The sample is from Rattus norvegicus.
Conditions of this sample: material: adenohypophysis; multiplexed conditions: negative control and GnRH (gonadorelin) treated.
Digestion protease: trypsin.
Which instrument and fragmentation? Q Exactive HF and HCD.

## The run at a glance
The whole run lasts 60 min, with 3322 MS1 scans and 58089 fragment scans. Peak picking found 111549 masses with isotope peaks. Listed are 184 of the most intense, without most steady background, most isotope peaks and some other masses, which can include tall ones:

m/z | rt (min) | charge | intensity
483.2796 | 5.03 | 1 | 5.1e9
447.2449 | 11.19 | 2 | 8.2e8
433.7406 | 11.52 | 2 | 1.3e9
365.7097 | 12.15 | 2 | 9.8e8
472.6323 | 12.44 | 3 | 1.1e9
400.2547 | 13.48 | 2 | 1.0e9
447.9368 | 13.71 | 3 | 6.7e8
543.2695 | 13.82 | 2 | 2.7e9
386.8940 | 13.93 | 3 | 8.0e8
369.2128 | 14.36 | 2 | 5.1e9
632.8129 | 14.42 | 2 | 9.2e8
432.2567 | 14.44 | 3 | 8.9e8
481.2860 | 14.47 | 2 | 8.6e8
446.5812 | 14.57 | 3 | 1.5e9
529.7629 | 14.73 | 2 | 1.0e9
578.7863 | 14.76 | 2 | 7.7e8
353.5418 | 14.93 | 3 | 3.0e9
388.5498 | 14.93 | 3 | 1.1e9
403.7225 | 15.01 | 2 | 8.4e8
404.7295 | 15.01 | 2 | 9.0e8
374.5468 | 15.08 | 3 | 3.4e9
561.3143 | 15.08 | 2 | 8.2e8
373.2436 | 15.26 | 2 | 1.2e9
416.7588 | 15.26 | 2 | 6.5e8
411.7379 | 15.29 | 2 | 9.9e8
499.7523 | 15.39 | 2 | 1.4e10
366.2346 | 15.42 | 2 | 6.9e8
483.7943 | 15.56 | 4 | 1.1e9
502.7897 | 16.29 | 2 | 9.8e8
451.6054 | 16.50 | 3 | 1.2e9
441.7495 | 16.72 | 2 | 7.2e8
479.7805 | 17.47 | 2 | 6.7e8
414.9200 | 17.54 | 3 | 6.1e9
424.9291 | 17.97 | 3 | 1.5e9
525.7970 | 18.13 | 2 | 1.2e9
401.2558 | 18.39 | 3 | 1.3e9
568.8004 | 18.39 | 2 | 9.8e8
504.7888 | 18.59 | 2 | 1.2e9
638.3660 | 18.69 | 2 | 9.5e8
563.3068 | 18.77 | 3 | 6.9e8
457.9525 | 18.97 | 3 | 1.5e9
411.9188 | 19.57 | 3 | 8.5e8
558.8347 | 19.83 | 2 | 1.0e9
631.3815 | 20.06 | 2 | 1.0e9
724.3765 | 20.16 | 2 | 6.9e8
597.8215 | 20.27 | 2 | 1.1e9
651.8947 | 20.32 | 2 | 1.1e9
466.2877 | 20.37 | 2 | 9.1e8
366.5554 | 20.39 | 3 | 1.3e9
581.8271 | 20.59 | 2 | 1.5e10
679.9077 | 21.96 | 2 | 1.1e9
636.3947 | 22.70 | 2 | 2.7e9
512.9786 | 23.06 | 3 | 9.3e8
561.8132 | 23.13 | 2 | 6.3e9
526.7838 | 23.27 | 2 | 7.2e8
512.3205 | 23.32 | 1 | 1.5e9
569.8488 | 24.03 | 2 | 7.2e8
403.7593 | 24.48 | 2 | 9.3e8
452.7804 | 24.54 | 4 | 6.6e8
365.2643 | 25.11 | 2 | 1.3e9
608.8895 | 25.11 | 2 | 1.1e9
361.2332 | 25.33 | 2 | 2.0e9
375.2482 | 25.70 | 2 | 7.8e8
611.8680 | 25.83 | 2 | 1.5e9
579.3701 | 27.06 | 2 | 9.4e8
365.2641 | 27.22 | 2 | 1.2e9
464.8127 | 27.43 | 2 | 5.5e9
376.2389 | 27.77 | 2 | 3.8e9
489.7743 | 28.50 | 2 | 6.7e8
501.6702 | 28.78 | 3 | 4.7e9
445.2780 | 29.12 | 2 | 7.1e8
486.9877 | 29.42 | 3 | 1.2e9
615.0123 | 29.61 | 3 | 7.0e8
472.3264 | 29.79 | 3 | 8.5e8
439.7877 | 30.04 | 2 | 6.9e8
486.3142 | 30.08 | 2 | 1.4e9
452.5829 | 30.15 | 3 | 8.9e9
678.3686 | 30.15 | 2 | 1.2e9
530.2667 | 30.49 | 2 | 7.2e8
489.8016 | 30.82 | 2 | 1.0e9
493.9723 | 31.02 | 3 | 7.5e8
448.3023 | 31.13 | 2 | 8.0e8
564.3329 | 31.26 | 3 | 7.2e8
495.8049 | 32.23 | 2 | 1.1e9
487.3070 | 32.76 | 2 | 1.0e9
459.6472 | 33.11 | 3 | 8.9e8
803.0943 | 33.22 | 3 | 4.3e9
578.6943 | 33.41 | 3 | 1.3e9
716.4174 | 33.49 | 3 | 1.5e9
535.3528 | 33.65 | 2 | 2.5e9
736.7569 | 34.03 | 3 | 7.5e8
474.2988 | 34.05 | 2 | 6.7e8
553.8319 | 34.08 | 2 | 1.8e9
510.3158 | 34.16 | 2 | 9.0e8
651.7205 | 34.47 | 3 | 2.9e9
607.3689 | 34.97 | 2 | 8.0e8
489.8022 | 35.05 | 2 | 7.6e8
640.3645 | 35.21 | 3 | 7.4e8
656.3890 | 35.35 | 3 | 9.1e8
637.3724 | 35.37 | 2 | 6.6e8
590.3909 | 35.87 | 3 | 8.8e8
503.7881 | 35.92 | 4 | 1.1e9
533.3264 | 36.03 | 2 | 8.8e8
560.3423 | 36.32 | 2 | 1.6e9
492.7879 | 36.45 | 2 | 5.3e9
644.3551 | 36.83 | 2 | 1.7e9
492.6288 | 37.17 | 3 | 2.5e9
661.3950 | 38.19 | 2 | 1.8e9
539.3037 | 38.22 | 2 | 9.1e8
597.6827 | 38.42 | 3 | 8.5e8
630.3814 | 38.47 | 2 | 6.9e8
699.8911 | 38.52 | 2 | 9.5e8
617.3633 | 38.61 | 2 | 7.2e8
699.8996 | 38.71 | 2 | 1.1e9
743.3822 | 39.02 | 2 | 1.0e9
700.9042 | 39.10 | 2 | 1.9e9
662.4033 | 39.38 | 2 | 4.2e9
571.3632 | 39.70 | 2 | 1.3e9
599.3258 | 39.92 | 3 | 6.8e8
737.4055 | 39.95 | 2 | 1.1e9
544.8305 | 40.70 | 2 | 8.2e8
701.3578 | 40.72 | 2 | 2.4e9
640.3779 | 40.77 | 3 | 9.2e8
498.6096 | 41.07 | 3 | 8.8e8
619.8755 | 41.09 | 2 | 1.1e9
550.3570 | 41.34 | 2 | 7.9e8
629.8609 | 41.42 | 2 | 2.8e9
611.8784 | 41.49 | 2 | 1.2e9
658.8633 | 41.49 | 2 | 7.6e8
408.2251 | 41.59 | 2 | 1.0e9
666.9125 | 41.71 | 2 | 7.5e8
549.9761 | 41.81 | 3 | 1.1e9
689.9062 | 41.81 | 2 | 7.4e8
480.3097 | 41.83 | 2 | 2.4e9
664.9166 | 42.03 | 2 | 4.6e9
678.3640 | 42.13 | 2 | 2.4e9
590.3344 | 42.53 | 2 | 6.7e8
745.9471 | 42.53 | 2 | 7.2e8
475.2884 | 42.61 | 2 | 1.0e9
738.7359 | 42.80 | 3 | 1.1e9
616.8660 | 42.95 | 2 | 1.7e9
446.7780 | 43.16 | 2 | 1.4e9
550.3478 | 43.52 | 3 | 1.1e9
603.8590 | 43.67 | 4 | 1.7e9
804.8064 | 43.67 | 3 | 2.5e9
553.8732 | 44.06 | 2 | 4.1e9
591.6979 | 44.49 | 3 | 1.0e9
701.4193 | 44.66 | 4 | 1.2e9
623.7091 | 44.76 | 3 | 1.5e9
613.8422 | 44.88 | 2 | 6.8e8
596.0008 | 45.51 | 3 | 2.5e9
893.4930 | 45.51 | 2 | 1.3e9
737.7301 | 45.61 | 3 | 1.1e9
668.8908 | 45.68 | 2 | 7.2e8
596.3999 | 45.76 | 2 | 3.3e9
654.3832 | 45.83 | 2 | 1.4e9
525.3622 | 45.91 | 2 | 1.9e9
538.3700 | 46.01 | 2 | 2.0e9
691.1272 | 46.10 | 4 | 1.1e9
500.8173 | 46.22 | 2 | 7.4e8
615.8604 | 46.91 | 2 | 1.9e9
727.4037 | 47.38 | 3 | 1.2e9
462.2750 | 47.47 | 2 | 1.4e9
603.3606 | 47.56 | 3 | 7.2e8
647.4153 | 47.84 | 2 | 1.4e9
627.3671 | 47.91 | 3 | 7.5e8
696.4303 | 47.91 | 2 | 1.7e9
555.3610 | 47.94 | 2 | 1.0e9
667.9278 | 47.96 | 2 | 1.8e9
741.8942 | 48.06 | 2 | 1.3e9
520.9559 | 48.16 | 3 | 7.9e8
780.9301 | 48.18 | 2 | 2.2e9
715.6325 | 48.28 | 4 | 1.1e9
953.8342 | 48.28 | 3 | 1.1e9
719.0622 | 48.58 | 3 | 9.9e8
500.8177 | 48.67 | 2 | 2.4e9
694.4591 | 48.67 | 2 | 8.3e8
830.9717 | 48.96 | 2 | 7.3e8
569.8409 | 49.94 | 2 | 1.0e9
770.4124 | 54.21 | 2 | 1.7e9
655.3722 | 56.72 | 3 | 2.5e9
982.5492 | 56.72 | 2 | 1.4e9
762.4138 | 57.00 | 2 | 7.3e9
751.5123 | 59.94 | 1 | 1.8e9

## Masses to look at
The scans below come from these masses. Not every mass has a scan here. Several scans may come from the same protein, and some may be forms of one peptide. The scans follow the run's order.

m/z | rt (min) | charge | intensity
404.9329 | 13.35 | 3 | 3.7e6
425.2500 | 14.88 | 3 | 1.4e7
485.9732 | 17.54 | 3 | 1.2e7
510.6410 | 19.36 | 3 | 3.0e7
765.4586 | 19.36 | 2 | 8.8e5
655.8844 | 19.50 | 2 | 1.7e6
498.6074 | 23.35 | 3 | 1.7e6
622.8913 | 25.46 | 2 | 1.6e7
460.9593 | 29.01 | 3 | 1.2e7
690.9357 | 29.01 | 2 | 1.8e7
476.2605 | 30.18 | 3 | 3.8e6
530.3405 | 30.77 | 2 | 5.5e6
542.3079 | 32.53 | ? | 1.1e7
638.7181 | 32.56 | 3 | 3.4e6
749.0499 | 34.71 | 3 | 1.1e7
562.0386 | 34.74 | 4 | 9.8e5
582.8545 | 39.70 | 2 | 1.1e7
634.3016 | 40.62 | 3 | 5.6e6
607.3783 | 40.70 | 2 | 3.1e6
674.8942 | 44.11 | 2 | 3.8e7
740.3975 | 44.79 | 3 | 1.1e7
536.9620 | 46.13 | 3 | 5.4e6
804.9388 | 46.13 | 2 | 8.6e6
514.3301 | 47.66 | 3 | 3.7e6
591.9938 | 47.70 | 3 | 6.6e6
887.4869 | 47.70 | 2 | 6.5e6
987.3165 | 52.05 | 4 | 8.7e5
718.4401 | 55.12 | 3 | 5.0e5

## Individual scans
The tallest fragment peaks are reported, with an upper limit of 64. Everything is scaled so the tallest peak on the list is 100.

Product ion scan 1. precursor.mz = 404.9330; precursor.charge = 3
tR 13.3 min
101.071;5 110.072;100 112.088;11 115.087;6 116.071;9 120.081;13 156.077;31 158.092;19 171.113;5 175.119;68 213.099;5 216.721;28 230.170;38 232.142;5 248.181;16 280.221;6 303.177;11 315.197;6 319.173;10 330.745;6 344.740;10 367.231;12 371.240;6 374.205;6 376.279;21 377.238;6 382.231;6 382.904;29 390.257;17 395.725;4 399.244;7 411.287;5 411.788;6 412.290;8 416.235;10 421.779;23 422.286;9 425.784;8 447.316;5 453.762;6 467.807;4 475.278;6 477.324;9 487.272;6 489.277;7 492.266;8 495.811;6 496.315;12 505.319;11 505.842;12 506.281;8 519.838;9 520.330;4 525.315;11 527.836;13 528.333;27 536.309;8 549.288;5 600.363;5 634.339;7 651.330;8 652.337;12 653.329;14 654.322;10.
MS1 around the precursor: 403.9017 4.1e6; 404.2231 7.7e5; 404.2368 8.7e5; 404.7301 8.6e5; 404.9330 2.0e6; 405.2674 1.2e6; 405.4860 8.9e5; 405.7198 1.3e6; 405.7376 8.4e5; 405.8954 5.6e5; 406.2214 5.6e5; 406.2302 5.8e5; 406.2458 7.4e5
What each peak is: {"y1+": 175.12, "whole tag": 230.17, "b4++": 421.78, "y1-NH3+": 158.09, "R-NH3 immonium": 112.09, "y5+": 525.32, "b2++": 344.74, "b6++": 519.84, "y3+": 371.24}
Interpretation: [TMT6plex]-K[TMT6plex]TPGPVR
ID confidence: medium
Other candidates: -

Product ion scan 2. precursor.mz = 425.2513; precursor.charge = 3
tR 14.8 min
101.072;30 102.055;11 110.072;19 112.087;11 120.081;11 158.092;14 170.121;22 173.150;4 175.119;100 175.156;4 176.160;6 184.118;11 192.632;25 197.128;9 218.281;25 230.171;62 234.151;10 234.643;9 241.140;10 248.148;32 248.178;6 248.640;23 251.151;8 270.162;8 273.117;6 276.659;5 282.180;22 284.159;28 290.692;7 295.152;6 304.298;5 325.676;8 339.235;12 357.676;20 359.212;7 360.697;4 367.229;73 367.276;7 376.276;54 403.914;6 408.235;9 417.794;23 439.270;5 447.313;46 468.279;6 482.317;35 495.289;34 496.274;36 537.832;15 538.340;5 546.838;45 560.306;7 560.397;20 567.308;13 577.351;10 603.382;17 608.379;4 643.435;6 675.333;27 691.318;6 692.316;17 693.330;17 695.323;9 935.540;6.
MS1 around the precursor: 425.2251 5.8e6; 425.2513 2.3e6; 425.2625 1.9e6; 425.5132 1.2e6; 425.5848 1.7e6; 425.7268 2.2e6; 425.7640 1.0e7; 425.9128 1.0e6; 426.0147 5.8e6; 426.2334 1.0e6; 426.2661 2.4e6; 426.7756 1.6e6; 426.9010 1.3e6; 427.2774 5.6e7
What each peak is: {"whole tag": 230.17, "y1+": 376.28, "y2+": 447.31, "b2+": 496.27, "b3++": 284.16, "b2++": 248.64, "b4++": 357.68, "y3+": 560.40, "H immonium": 110.07, "b3+": 567.31, "E immonium": 102.06, "b1+": 359.21, "y4-CH4SO+": 643.44, "parent-CH4SO+++": 403.91, "a2+": 468.28}
Interpretation: [TMT6plex]-EHAM[Oxidation]LAK[TMT6plex]
ID confidence: high
Other candidates: -

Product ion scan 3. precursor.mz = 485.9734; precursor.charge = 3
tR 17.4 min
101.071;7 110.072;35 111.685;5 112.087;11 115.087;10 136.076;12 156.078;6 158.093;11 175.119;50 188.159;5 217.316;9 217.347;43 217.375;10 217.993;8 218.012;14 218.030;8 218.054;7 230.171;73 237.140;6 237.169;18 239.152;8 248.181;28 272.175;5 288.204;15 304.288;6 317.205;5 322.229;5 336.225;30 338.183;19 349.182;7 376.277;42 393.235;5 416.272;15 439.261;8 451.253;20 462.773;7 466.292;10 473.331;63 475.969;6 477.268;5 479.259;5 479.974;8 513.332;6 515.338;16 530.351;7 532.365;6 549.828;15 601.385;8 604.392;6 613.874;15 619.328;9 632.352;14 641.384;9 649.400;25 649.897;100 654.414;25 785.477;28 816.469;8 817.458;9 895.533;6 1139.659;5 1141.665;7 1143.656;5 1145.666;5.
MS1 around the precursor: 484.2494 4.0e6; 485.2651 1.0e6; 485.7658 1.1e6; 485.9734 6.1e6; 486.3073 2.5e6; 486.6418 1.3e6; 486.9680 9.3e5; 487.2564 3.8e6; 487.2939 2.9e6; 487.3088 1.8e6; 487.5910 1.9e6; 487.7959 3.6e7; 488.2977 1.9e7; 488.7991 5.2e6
What each peak is: {"whole tag": 230.17, "y2+": 473.33, "y1+": 376.28, "b4++": 336.23, "y6+": 785.48, "b4-NH3+": 654.41, "y2++": 237.17, "b3+": 515.34, "b2+": 416.27, "R-NH3 immonium": 112.09, "y4+": 601.39, "parent-H2O+++": 479.97, "y7-NH3++": 462.77, "b7-NH3+": 895.53, "y6++": 393.24, "b1+": 317.21}
Interpretation: [TMT6plex]-SVVRPSGAPK[TMT6plex]
ID confidence: high
Other candidates: -

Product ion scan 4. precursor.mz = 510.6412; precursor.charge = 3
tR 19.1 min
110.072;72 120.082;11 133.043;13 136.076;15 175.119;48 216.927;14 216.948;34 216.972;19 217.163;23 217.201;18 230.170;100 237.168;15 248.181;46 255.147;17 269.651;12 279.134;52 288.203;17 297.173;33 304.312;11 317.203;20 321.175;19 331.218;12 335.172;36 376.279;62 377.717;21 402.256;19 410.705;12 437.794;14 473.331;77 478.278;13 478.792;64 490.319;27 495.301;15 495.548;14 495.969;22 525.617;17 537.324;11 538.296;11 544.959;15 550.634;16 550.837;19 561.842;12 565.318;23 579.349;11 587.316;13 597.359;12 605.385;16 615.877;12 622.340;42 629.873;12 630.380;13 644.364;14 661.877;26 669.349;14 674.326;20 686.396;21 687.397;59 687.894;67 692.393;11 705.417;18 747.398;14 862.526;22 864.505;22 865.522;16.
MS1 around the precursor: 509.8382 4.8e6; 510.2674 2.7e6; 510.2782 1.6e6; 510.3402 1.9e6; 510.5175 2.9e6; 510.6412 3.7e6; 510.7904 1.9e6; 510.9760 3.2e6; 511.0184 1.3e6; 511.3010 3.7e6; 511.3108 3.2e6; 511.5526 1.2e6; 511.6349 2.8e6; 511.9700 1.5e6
What each peak is: {"whole tag": 230.17, "y1+": 175.12, "b1+": 317.20, "b6++": 550.84, "y2-NH3+": 255.15, "b4++": 437.79, "b8++ isotope": 630.38, "b8++": 629.87, "b7++": 579.35}
Interpretation: [TMT6plex]-SISK[TMT6plex]PEGTPR
ID confidence: fairly high
Other candidates: -

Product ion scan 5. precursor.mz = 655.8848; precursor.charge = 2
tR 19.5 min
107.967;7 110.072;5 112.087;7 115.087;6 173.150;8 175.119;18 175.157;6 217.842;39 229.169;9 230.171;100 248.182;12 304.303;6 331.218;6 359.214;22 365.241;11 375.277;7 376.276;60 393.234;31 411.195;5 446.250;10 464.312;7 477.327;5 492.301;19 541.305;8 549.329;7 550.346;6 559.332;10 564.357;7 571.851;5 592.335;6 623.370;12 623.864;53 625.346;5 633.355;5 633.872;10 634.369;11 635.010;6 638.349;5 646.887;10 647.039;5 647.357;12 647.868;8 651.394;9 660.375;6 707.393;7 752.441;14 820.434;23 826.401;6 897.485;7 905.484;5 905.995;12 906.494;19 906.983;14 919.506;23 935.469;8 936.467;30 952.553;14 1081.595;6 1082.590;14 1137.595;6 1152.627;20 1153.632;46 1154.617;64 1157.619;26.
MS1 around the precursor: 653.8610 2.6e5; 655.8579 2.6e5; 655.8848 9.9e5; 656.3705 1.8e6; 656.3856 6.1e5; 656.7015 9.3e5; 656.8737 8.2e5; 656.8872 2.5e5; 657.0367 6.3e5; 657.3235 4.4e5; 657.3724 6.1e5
What each peak is: {"whole tag": 230.17, "y1+": 376.28, "b1+": 359.21, "y5+": 752.44, "y7+": 952.55, "y4-NH3+": 634.37, "parent-H2O++": 646.89, "b2+": 446.25, "b3+": 559.33, "y4+": 651.39, "y3+": 564.36, "a1+": 331.22, "b4+": 660.38, "y2+": 477.33}
Interpretation: [TMT6plex]-ESITSSTK[TMT6plex]
ID confidence: high
Other candidates: -

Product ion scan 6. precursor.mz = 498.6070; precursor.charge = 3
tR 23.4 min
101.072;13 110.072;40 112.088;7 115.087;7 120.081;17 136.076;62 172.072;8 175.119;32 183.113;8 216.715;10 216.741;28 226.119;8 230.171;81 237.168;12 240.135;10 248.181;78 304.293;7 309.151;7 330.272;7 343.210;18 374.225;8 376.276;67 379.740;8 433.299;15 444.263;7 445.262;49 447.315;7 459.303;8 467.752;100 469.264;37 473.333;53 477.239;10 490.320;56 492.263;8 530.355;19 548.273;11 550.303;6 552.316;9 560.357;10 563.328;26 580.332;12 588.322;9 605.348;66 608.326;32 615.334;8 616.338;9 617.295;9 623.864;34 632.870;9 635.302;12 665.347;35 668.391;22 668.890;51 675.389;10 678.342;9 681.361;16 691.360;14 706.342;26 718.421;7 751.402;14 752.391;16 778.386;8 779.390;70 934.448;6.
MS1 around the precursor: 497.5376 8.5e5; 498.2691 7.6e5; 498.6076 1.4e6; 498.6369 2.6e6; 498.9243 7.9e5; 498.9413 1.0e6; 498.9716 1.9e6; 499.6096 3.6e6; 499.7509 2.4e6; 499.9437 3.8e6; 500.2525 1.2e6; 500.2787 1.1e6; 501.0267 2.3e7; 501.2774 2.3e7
What each peak is: {"whole tag": 230.17, "y1+": 376.28, "y2+": 473.33, "b5+": 706.34, "y2++": 237.17, "b4+": 635.30, "b3+": 548.27, "y3+": 560.36, "y4+": 675.39, "b2+": 477.24, "b4-H2O+": 617.30, "a5+": 678.34, "b7+": 934.45}
Interpretation: [TMT6plex]-SC[Carbamidomethyl]ASALDSPK[TMT6plex]
ID confidence: high
Other candidates: -

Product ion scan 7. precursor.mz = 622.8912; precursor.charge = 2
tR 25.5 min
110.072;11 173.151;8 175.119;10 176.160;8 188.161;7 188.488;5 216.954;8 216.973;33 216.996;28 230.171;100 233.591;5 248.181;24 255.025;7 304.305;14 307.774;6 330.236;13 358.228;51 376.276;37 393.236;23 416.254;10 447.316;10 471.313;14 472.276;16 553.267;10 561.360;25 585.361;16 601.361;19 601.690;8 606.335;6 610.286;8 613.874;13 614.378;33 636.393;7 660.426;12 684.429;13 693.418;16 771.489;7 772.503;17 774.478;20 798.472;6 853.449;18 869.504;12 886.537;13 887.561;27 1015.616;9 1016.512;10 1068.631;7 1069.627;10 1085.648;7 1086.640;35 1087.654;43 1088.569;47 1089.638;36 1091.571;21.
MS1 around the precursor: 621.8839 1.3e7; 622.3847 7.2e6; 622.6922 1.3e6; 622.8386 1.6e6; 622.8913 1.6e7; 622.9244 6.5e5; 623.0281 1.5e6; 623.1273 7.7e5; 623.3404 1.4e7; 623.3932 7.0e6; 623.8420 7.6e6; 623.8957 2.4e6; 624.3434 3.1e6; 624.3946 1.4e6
What each peak is: {"whole tag": 230.17, "b1+": 358.23, "y1+": 376.28, "parent-NH3++": 614.38, "y6+": 887.56, "y3+": 561.36, "y5+": 774.48, "b3+": 585.36, "b2+": 471.31, "a1+": 330.24, "b4+": 684.43, "parent-H2O++": 613.87, "y4+": 660.43, "b6+": 869.50, "y2+": 447.32, "b5+": 798.47}
Interpretation: [TMT6plex]-QLNVNAK[TMT6plex]
ID confidence: high
Other candidates: -

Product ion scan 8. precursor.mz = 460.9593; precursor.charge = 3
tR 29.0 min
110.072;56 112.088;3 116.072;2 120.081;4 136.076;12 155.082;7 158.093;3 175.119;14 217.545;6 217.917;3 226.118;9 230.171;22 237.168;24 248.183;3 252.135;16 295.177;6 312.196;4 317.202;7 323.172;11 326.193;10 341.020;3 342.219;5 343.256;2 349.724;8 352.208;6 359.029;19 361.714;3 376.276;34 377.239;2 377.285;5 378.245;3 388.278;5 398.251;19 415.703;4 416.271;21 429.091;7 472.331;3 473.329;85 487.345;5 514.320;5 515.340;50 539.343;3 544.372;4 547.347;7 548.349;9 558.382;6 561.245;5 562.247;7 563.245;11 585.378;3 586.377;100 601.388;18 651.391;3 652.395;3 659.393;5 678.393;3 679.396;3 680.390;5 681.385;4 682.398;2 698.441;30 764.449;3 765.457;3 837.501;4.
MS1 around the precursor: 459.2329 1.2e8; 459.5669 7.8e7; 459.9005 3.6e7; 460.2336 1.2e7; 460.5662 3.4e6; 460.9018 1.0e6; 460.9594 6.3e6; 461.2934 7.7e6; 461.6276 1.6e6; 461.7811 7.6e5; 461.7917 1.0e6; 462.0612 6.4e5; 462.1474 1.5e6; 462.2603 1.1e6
What each peak is: {"b4+": 586.38, "y2+": 473.33, "b3+": 515.34, "y1+": 376.28, "y5+": 698.44, "y2++": 237.17, "whole tag": 230.17, "b2+": 416.27, "y6++": 398.25, "y4+": 601.39, "internal PPG": 252.14, "internal APPG": 323.17, "internal PGA": 226.12, "y5++": 349.72, "b1+": 317.20, "internal PG": 155.08, "a4+": 558.38, "a2+": 388.28, "a3+": 487.35, "y3+": 544.37, "b7+": 837.50}
Interpretation: [TMT6plex]-SVVAPPGAPK[TMT6plex]
ID confidence: high
Other candidates: -

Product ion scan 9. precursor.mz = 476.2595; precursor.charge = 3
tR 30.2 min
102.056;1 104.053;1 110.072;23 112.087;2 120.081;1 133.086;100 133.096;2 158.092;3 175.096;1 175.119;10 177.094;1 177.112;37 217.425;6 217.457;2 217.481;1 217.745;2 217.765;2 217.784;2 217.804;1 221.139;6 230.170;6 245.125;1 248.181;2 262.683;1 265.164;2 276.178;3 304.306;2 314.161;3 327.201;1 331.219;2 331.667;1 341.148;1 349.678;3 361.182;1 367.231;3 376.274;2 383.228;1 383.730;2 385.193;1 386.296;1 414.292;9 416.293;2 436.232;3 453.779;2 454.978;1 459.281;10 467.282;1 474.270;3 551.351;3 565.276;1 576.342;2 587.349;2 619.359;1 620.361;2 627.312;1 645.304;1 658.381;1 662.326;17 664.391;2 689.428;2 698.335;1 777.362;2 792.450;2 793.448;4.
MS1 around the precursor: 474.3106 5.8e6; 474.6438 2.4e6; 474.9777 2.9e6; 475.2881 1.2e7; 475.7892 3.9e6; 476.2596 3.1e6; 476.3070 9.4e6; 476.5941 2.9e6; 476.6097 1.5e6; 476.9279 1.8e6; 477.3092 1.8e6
What each peak is: {"H immonium": 110.07, "y1+": 175.12, "whole tag": 230.17, "y4+": 474.27, "y1-NH3+": 158.09, "b1+": 367.23, "b4++": 349.68, "b3++": 314.16, "R-NH3 immonium": 112.09, "y5+": 587.35, "b3+": 627.31, "y3+": 361.18, "E immonium": 102.06, "b5++": 385.19, "y6+": 658.38, "M immonium": 104.05}
Interpretation: [TMT6plex]-HMEAAALLGER
ID confidence: fairly high
Other candidates: -

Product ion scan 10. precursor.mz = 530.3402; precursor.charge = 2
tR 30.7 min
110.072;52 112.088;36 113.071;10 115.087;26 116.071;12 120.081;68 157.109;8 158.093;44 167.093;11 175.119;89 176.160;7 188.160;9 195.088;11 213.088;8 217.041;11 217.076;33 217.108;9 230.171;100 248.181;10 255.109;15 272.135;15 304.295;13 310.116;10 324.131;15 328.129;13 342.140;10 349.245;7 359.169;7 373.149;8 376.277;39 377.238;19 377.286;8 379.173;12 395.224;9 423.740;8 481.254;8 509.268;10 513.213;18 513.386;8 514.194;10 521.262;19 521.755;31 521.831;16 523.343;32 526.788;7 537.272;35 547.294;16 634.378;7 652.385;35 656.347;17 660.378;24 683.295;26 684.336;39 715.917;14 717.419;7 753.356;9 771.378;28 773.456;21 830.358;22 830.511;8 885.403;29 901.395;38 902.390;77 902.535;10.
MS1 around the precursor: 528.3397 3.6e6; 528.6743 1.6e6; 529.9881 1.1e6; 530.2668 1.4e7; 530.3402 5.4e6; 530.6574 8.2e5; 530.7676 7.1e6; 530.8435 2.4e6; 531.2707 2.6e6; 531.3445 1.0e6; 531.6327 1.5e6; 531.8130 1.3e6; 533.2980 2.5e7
What each peak is: -
Interpretation: no peptide assigned

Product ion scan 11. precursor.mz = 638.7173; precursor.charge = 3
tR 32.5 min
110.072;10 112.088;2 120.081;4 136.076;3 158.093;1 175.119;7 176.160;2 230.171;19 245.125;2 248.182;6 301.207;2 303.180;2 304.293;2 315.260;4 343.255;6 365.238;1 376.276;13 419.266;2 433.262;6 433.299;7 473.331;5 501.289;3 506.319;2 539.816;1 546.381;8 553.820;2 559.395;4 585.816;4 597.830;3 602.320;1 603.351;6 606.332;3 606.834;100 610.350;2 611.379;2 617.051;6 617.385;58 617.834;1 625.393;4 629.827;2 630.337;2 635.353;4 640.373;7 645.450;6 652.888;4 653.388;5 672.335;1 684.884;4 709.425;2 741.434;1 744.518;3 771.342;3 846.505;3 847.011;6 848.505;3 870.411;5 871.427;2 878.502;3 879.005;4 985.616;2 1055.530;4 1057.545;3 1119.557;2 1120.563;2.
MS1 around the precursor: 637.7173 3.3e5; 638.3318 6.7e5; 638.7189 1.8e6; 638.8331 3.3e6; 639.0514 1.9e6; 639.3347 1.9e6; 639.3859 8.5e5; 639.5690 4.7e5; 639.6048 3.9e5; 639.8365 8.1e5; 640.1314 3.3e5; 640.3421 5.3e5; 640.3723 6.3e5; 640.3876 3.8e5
What each peak is: {"parent-CH4SO+++": 617.39, "whole tag": 230.17, "y1+": 376.28, "y3+": 546.38, "y2+": 433.30, "b3++": 433.26, "y4+": 645.45, "b6++": 585.82, "b8++": 684.88, "b7++": 635.35, "Y immonium": 136.08, "y5+": 744.52, "a1+": 365.24}
Interpretation: [TMT6plex]-YK[TMT6plex]DM[Oxidation]GTVVLGK[TMT6plex]
ID confidence: high
Other candidates: -

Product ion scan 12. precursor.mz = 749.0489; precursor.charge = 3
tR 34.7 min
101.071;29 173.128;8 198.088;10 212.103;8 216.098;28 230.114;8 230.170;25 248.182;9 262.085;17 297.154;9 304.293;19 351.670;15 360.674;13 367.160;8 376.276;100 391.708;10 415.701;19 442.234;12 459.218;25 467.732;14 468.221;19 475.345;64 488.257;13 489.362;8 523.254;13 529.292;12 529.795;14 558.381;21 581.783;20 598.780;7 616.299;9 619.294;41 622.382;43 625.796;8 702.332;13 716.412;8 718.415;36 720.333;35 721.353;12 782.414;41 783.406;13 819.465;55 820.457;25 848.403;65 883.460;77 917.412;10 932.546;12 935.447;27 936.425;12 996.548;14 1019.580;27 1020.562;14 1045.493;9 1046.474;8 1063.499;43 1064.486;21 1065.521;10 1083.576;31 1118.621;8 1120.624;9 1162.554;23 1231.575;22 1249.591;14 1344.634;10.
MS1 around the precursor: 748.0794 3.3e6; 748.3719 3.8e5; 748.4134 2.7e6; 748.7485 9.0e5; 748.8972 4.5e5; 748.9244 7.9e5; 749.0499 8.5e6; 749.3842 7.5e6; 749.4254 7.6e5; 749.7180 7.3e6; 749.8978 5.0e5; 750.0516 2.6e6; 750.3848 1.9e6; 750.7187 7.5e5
What each peak is: {"y1+": 376.28, "y5+": 883.46, "b5+": 848.40, "y2+": 475.35, "y5-CH4SO+": 819.47, "y3+": 622.38, "b7+": 1063.50, "b3+": 619.29, "y4+": 782.41, "y4-CH4SO+": 718.42, "b4+": 720.33, "y7+": 1083.58, "Q immonium": 101.07, "internal QS": 216.10, "y7-CH4SO+": 1019.58, "b6+": 935.45, "whole tag": 230.17, "b8+": 1162.55, "b9-H2O+": 1231.58, "y3-CH4SO+": 558.38, "internal TC[Carbamidomethyl]": 262.09, "y6+": 996.55, "b9+": 1249.59, "b2+": 488.26, "b4-H2O+": 702.33, "y5++": 442.23, "y6-CH4SO+": 932.55, "y4++": 391.71, "internal QS-H2O": 198.09, "b6-H2O+": 917.41, "b7-H2O+": 1045.49, "b7-NH3+": 1046.47, "internal TQ": 230.11, "internal TQ-H2O": 212.10}
Interpretation: [TMT6plex]-EEMTQSQVSITC[Carbamidomethyl]M[Oxidation]VK[TMT6plex]
ID confidence: high
Other candidates: -

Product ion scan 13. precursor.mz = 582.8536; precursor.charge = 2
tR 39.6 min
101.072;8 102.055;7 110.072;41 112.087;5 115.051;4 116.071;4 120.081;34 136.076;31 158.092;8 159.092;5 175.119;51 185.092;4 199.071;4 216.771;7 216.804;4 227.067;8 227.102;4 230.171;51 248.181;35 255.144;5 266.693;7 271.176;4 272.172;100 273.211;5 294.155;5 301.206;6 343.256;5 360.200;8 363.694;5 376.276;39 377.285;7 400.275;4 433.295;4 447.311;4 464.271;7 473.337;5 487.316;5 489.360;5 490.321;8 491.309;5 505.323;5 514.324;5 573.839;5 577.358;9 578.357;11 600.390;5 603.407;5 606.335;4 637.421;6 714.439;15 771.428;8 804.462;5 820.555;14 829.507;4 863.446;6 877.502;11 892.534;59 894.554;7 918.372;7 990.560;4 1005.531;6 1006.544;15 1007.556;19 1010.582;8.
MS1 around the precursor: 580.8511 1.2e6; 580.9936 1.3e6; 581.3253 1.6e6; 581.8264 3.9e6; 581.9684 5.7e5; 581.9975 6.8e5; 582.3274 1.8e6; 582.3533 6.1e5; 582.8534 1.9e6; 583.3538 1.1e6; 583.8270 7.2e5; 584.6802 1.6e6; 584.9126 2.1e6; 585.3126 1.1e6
What each peak is: {"y1+": 175.12, "whole tag": 230.17, "Y immonium": 136.08, "b5+": 714.44, "b6+": 877.50, "y1-NH3+": 158.09, "R-NH3 immonium": 112.09, "parent-H2O++": 573.84, "b3+": 487.32, "b4+": 600.39, "y2-NH3+": 271.18, "b2+": 400.28}
Interpretation: [TMT6plex]-GLSLNYIR
ID confidence: high
Other candidates: -

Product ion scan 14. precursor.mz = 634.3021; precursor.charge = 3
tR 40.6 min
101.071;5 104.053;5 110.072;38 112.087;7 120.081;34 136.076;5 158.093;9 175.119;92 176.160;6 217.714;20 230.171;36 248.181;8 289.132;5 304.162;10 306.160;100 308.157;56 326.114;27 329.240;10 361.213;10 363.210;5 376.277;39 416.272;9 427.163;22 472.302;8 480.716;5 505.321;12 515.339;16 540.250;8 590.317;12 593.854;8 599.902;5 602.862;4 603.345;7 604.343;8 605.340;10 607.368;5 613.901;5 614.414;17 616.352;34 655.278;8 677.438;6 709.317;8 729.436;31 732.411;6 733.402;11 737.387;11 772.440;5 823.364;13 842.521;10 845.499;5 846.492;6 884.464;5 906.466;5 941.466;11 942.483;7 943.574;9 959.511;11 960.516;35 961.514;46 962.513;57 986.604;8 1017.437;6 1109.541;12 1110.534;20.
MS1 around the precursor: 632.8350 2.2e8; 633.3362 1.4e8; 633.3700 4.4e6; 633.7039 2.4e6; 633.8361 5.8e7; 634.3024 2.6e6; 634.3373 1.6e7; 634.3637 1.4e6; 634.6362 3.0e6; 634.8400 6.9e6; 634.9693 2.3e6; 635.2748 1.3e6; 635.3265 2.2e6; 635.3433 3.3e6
What each peak is: {"y1+": 175.12, "H immonium": 110.07, "whole tag": 230.17, "F immonium": 120.08, "y6+": 823.36, "b3+": 590.32, "b4+": 737.39, "b6+": 941.47, "b1+": 361.21, "y2+": 304.16, "y1-NH3+": 158.09, "y5+": 709.32, "R-NH3 immonium": 112.09, "y8+": 1017.44, "M immonium": 104.05, "b5+": 884.46, "y7++": 480.72, "Q immonium": 101.07}
Interpretation: [TMT6plex]-MTQFFGHNFEEER
ID confidence: high
Other candidates: -

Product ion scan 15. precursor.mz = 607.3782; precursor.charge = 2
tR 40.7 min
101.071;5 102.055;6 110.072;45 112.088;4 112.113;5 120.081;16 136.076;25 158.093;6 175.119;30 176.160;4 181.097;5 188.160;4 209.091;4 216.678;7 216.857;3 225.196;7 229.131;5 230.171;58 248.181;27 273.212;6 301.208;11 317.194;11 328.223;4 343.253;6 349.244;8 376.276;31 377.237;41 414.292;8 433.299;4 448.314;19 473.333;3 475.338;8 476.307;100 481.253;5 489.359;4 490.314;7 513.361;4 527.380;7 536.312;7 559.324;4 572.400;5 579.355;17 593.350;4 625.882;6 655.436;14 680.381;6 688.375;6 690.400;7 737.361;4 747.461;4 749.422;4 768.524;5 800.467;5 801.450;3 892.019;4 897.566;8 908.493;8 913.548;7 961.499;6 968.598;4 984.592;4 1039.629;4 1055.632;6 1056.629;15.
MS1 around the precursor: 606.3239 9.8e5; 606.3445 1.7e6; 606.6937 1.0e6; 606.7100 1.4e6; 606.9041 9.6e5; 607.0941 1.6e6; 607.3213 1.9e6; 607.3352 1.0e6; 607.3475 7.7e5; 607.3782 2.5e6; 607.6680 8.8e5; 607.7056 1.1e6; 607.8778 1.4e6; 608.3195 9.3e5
What each peak is: {"whole tag": 230.17, "y1+": 175.12, "b4+": 655.44, "y3+": 317.19, "b1+": 301.21, "b6+": 897.57, "b2+": 414.29, "b3+": 527.38, "y8+": 913.55, "a1+": 273.21, "y1-NH3+": 158.09, "E immonium": 102.06, "b5+": 768.52, "y7+": 800.47, "Q immonium": 101.07, "y2-NH3+": 229.13, "y5+": 559.32, "b7+": 968.60, "R-NH3 immonium": 112.09, "b8+": 1039.63}
Interpretation: [TMT6plex]-ALLQLEAAR
ID confidence: high
Other candidates: -

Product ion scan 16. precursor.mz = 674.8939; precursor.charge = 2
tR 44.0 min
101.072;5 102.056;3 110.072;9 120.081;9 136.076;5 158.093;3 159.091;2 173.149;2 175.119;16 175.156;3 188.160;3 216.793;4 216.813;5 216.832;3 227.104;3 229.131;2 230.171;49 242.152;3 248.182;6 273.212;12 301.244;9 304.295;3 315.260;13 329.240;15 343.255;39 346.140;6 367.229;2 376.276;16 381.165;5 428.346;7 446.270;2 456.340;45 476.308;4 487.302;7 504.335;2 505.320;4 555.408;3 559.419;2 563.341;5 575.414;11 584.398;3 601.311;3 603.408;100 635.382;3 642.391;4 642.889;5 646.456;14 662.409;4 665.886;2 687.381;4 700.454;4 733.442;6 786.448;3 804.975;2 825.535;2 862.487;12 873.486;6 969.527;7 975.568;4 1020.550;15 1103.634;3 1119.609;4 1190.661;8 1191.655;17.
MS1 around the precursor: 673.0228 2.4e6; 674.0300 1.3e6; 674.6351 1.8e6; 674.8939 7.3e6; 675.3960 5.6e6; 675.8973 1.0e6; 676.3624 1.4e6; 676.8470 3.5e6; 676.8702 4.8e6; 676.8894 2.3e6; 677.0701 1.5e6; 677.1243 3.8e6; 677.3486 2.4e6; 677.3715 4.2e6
What each peak is: {"whole tag": 230.17, "y1+": 175.12, "y9+": 1020.55, "b1+": 329.24, "b6+": 862.49, "F immonium": 120.08, "a1+": 301.24, "y4+": 487.30, "y8+": 873.49, "b5+": 733.44, "Q immonium": 101.07, "b3+": 563.34, "b2+": 476.31, "y6+": 687.38, "b7+": 975.57, "b4+": 662.41, "y1-NH3+": 158.09, "y7+": 786.45, "E immonium": 102.06, "b8+": 1103.63, "parent-H2O++": 665.89, "y2-NH3+": 229.13}
Interpretation: [TMT6plex]-VFSVAELQAR
ID confidence: high
Other candidates: -

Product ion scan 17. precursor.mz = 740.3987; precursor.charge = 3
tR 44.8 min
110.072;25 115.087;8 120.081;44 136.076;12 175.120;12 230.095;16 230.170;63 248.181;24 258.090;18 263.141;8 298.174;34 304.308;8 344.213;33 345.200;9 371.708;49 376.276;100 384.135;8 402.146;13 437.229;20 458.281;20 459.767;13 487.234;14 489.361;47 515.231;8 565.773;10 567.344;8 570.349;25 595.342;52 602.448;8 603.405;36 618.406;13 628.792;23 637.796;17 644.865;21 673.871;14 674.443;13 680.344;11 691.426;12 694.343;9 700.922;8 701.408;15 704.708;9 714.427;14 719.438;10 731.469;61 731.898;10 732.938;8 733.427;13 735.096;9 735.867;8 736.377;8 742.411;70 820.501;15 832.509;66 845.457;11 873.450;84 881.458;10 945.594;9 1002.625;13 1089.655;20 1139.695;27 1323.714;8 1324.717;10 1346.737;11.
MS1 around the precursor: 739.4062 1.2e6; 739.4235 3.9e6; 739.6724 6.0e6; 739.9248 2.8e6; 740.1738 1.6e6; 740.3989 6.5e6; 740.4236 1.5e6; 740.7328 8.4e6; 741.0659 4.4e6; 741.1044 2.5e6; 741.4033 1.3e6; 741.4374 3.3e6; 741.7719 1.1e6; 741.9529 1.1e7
What each peak is: {"y1+": 376.28, "b5+": 873.45, "b4+": 742.41, "y6+": 832.51, "whole tag": 230.17, "y5+": 731.47, "b3+": 595.34, "b4++": 371.71, "y2+": 489.36, "F immonium": 120.08, "y3+": 603.41, "b3++": 298.17, "H immonium": 110.07, "b9-H2O++": 628.79, "b2+": 458.28, "b5++": 437.23, "y9+": 1089.66, "internal PC[Carbamidomethyl]": 258.09, "b9++": 637.80, "internal PC[Carbamidomethyl]-CO": 230.10, "y11++": 673.87, "y5-NH3+": 714.43, "internal PC[Carbamidomethyl]SG": 402.15, "y8+": 1002.63, "y4+": 674.44, "y11+": 1346.74, "a5+": 845.46, "y14++": 881.46, "b7++": 565.77, "b1+": 345.20, "b10++": 694.34, "y7+": 945.59, "internal PC[Carbamidomethyl]SGL": 515.23, "a3+": 567.34, "b11-H2O++": 735.87}
Interpretation: [TMT6plex]-DIHFMPC[Carbamidomethyl]SGLTGANLK[TMT6plex]
ID confidence: low
Other candidates: [TMT6plex]-DIHFMPC[Carbamidomethyl]SGLTGANIK[TMT6plex], low

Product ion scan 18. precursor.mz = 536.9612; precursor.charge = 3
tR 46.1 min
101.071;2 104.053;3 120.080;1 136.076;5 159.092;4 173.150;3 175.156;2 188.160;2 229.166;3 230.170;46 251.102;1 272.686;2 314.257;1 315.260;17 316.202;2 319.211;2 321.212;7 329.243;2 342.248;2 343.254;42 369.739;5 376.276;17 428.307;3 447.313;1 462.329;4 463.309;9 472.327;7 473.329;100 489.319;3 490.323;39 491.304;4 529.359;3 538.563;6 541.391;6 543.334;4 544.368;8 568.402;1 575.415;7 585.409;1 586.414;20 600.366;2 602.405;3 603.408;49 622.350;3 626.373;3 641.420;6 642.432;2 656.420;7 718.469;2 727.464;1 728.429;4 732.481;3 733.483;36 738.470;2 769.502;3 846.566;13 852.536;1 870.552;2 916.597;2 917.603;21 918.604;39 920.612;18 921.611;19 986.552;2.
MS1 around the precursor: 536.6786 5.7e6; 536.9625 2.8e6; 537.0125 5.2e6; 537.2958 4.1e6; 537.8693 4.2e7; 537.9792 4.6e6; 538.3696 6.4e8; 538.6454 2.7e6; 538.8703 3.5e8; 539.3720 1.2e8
What each peak is: {"whole tag": 230.17, "b1+": 343.25, "a1+": 315.26, "y1+": 376.28, "y2+": 491.30, "b4+": 728.43, "W immonium": 159.09, "y3+": 622.35, "M immonium": 104.05, "b3+": 600.37, "Q immonium": 101.07}
Interpretation: [TMT6plex]-LWAQMQMDK[TMT6plex]
ID confidence: fairly high
Other candidates: -
Probable second peptide in the scan: [TMT6plex]-LEAIITPPPAK[TMT6plex] (3+), giving y2+ 447.31, b3+ 543.33, y3+ 544.37, y4+ 641.42, b4+ 656.42, y5+ 738.47, b5+ 769.50, b6+ 870.55

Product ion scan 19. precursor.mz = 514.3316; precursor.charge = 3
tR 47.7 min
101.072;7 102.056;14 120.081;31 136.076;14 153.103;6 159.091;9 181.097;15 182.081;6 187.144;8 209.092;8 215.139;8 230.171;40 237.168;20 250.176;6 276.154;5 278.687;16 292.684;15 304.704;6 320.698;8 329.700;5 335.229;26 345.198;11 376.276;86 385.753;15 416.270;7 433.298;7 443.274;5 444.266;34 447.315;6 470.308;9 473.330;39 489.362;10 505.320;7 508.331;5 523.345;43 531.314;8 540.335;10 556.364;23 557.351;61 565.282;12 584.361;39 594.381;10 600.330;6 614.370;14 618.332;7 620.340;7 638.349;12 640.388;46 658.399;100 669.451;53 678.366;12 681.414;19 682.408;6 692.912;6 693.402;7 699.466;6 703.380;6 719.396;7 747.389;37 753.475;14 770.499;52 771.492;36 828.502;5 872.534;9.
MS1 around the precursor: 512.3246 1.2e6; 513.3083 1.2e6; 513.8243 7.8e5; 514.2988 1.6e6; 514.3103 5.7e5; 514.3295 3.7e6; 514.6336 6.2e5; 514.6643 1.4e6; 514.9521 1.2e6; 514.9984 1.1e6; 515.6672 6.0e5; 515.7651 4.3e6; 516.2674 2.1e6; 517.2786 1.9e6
What each peak is: {"b4+": 658.40, "y1+": 376.28, "b3+": 557.35, "y4+": 669.45, "y5+": 770.50, "b4-H2O+": 640.39, "whole tag": 230.17, "y2+": 473.33, "b2+": 444.27, "y4++": 335.23, "y3+": 556.36, "y2++": 237.17, "y3++": 278.69, "y5++": 385.75, "internal T[Dehydrated]P": 181.10, "b5-H2O+": 753.48, "b1+": 345.20, "b6+": 872.53, "internal LT-CO": 187.14, "internal LT": 215.14, "a2+": 416.27, "internal T[Dehydrated]P-CO": 153.10, "parent-H2O+++": 508.33}
Interpretation: [TMT6plex]-DVLTITLT[Dehydrated]PK[TMT6plex]
ID confidence: fairly high
Other candidates: -

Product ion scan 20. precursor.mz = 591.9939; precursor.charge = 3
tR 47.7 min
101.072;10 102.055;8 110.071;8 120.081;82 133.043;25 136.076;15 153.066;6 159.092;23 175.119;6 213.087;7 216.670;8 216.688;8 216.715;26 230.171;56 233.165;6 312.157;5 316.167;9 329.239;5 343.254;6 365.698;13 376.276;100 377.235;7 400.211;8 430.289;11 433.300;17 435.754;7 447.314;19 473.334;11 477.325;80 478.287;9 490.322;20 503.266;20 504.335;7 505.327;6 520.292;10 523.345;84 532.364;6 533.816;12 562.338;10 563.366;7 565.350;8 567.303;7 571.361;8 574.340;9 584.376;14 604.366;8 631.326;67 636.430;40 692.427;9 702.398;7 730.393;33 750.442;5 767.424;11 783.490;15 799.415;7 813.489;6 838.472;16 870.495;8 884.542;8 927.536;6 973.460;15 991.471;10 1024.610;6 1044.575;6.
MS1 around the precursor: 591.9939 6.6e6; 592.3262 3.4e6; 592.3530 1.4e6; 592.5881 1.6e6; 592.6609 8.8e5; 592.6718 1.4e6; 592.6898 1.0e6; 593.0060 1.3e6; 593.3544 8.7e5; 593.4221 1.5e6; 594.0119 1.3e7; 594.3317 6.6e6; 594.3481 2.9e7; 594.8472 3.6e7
What each peak is: {"y1+": 376.28, "y2+": 523.35, "F immonium": 120.08, "b4+": 631.33, "whole tag": 230.17, "y3+": 636.43, "b5+": 730.39, "C(cam) immonium": 133.04, "b3+": 503.27, "y4+": 783.49, "b7-H2O+": 973.46, "Q immonium": 101.07, "b7+": 991.47, "y5+": 884.54, "a5+": 702.40, "y6+": 1044.58}
Interpretation: [TMT6plex]-SADQVC[Carbamidomethyl]TFLFK[TMT6plex]
ID confidence: high
Other candidates: -

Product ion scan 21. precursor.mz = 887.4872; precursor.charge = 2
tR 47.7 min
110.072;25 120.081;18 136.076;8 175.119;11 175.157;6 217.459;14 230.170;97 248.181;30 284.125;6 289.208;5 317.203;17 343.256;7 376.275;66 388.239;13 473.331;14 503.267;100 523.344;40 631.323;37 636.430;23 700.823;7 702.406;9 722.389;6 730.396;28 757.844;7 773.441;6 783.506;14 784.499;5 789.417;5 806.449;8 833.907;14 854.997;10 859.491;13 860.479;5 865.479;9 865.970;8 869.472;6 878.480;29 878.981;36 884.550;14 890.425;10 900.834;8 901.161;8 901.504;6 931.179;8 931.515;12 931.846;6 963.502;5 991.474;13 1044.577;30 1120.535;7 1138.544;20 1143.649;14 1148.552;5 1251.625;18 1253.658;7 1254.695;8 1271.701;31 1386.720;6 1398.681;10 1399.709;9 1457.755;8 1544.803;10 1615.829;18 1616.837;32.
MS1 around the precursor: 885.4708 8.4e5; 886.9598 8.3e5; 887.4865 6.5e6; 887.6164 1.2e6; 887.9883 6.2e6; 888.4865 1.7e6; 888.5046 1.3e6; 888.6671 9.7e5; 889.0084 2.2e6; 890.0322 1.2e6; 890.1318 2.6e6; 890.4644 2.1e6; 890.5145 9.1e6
The same neutral mass as scan 20, at another charge and at about the same time. Recurring here: scan 20's b5+, b7+, y1+, y2+, y3+, y4+, y5+ and y6+.
What each peak is: {"b3+": 503.27, "whole tag": 230.17, "y1+": 376.28, "y2+": 523.34, "b4+": 631.32, "parent-NH3++": 878.98, "y8+": 1271.70, "y6+": 1044.58, "parent-H2O++": 878.48, "b5+": 730.40, "y3+": 636.43, "b8+": 1138.54, "b9+": 1251.63, "F immonium": 120.08, "b1+": 317.20, "y7+": 1143.65, "y4+": 783.51, "y5+": 884.55, "b2+": 388.24, "b7+": 991.47, "b6+": 890.43, "b10+": 1398.68, "y10+": 1457.76, "b8-H2O+": 1120.54, "y9+": 1386.72, "a1+": 289.21}
Interpretation: [TMT6plex]-SADQVC[Carbamidomethyl]TFLFK[TMT6plex]
ID confidence: high
Other candidates: -

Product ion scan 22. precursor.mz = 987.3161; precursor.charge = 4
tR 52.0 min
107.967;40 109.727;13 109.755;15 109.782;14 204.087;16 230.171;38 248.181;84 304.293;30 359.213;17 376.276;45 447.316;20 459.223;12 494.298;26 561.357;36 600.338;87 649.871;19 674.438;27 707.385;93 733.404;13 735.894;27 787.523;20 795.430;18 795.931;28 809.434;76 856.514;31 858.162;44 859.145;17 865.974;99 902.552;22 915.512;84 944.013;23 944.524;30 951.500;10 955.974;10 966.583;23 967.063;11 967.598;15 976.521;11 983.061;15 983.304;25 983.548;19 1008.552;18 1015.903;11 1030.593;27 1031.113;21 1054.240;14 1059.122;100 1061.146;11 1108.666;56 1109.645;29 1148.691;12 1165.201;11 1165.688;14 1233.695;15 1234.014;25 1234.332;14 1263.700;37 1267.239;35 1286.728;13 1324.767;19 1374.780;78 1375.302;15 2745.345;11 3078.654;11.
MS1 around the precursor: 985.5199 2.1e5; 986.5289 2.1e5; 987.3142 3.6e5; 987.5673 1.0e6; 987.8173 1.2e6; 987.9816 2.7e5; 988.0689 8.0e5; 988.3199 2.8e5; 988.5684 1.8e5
What each peak is: -
Interpretation: none found

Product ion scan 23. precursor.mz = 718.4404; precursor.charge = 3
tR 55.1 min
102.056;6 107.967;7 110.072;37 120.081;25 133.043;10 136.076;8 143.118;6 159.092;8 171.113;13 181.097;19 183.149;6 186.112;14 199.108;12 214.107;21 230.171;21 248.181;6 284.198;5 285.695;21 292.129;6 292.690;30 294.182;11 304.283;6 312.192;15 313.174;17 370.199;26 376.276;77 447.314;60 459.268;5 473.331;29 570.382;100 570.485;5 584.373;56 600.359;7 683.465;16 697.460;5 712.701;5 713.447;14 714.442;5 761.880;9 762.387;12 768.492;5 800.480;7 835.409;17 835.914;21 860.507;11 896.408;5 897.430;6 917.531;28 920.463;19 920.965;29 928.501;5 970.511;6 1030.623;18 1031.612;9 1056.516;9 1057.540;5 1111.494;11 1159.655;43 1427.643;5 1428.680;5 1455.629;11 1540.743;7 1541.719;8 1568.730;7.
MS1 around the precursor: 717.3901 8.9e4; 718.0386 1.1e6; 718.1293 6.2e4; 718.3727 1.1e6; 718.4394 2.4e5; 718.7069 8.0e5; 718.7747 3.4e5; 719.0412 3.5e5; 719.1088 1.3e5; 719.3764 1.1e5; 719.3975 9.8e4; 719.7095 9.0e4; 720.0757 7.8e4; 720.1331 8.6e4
What each peak is: {"y3+": 570.38, "y1+": 376.28, "b8+": 1159.66, "y2+": 473.33, "b6+": 917.53, "F immonium": 120.08, "whole tag": 230.17, "y3++": 285.70, "b7+": 1030.62, "y4+": 683.47, "internal PTI": 312.19, "b4+": 713.45, "internal PTI-H2O": 294.18, "b5+": 860.51, "b3+": 600.36, "E immonium": 102.06}
Interpretation: [TMT6plex]-LQELFGLEPTIIPPK[TMT6plex]
ID confidence: high
Other candidates: -

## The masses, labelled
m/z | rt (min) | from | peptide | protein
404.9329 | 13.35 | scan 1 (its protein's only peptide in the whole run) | [TMT6plex]-K[TMT6plex]TPGPVR (uncertain) | Wipf2, if the peptide is right (rests on one peptide)
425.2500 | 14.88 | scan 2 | [TMT6plex]-EHAM[Oxidation]LAK[TMT6plex] | Gspt1
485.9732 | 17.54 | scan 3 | [TMT6plex]-SVVRPSGAPK[TMT6plex] | a variant or close relative of Gspt1
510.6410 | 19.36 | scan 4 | [TMT6plex]-SISK[TMT6plex]PEGTPR | Igg-2a
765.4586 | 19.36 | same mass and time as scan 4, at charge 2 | [TMT6plex]-SISK[TMT6plex]PEGTPR | Igg-2a
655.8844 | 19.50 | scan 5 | [TMT6plex]-ESITSSTK[TMT6plex] | Dmxl1
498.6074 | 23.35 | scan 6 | [TMT6plex]-SC[Carbamidomethyl]ASALDSPK[TMT6plex] | Trmt6
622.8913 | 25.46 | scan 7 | [TMT6plex]-QLNVNAK[TMT6plex] | Gspt1
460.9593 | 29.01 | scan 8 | [TMT6plex]-SVVAPPGAPK[TMT6plex] | Gspt1
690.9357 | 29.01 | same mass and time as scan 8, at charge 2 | [TMT6plex]-SVVAPPGAPK[TMT6plex] | Gspt1
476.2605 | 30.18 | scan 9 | [TMT6plex]-HMEAAALLGER | Trmt6
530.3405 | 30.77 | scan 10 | unassigned | -
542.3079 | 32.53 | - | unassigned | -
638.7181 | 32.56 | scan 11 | [TMT6plex]-YK[TMT6plex]DM[Oxidation]GTVVLGK[TMT6plex] | Gspt1
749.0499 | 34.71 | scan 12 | [TMT6plex]-EEMTQSQVSITC[Carbamidomethyl]M[Oxidation]VK[TMT6plex] | Igg-2a
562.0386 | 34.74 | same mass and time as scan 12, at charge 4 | [TMT6plex]-EEMTQSQVSITC[Carbamidomethyl]M[Oxidation]VK[TMT6plex] | Igg-2a
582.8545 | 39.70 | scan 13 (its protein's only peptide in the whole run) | [TMT6plex]-GLSLNYIR | Slc25a16 (rests on one peptide)
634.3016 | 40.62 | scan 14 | [TMT6plex]-MTQFFGHNFEEER | Dmxl1
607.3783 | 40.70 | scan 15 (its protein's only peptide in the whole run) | [TMT6plex]-ALLQLEAAR | Tmco6 (rests on one peptide)
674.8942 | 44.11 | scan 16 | [TMT6plex]-VFSVAELQAR | Trappc5
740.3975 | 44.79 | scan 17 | [TMT6plex]-DIHFMPC[Carbamidomethyl]SGLTGANLK[TMT6plex] (I or L uncertain) | Gspt1
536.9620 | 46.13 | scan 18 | [TMT6plex]-LWAQMQMDK[TMT6plex] | Ranbp3
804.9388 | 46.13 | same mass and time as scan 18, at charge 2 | [TMT6plex]-LWAQMQMDK[TMT6plex] | Ranbp3
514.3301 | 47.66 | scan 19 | [TMT6plex]-DVLTITLT[Dehydrated]PK[TMT6plex] | Igg-2a (or a close relative)
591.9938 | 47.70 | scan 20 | [TMT6plex]-SADQVC[Carbamidomethyl]TFLFK[TMT6plex] | Rnf113a2
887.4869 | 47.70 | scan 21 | [TMT6plex]-SADQVC[Carbamidomethyl]TFLFK[TMT6plex] | Rnf113a2
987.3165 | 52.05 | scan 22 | unassigned | -
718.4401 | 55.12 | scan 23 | [TMT6plex]-LQELFGLEPTIIPPK[TMT6plex] | Bltp1

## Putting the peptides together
- Scans 2, 3, 7, 8, 11 and 17: 6 peptides of G1 to S phase transition 1 (Gspt1, M0RC00) or of its close relatives.
- Scans 4, 12 and 19: 3 peptides of Ig gamma-2A chain C region (Igg-2a, P20760). These scans cover residues 124-133, 210-219 and 231-245 of its 322 residues. 1 of the peptides could also come from a close relative.
- Scans 5 and 14: 2 peptides of DmX-like protein 1 (Dmxl1, A0A8I5ZU67). These scans cover residues 1129-1136 and 1664-1676 of its 3064 residues.
- Scans 6 and 9: 2 peptides of tRNA (adenine(58)-N(1))-methyltransferase non-catalytic subunit TRM6 (Trmt6, A6HQH3). These scans cover residues 355-365 and 470-479 of its 495 residues.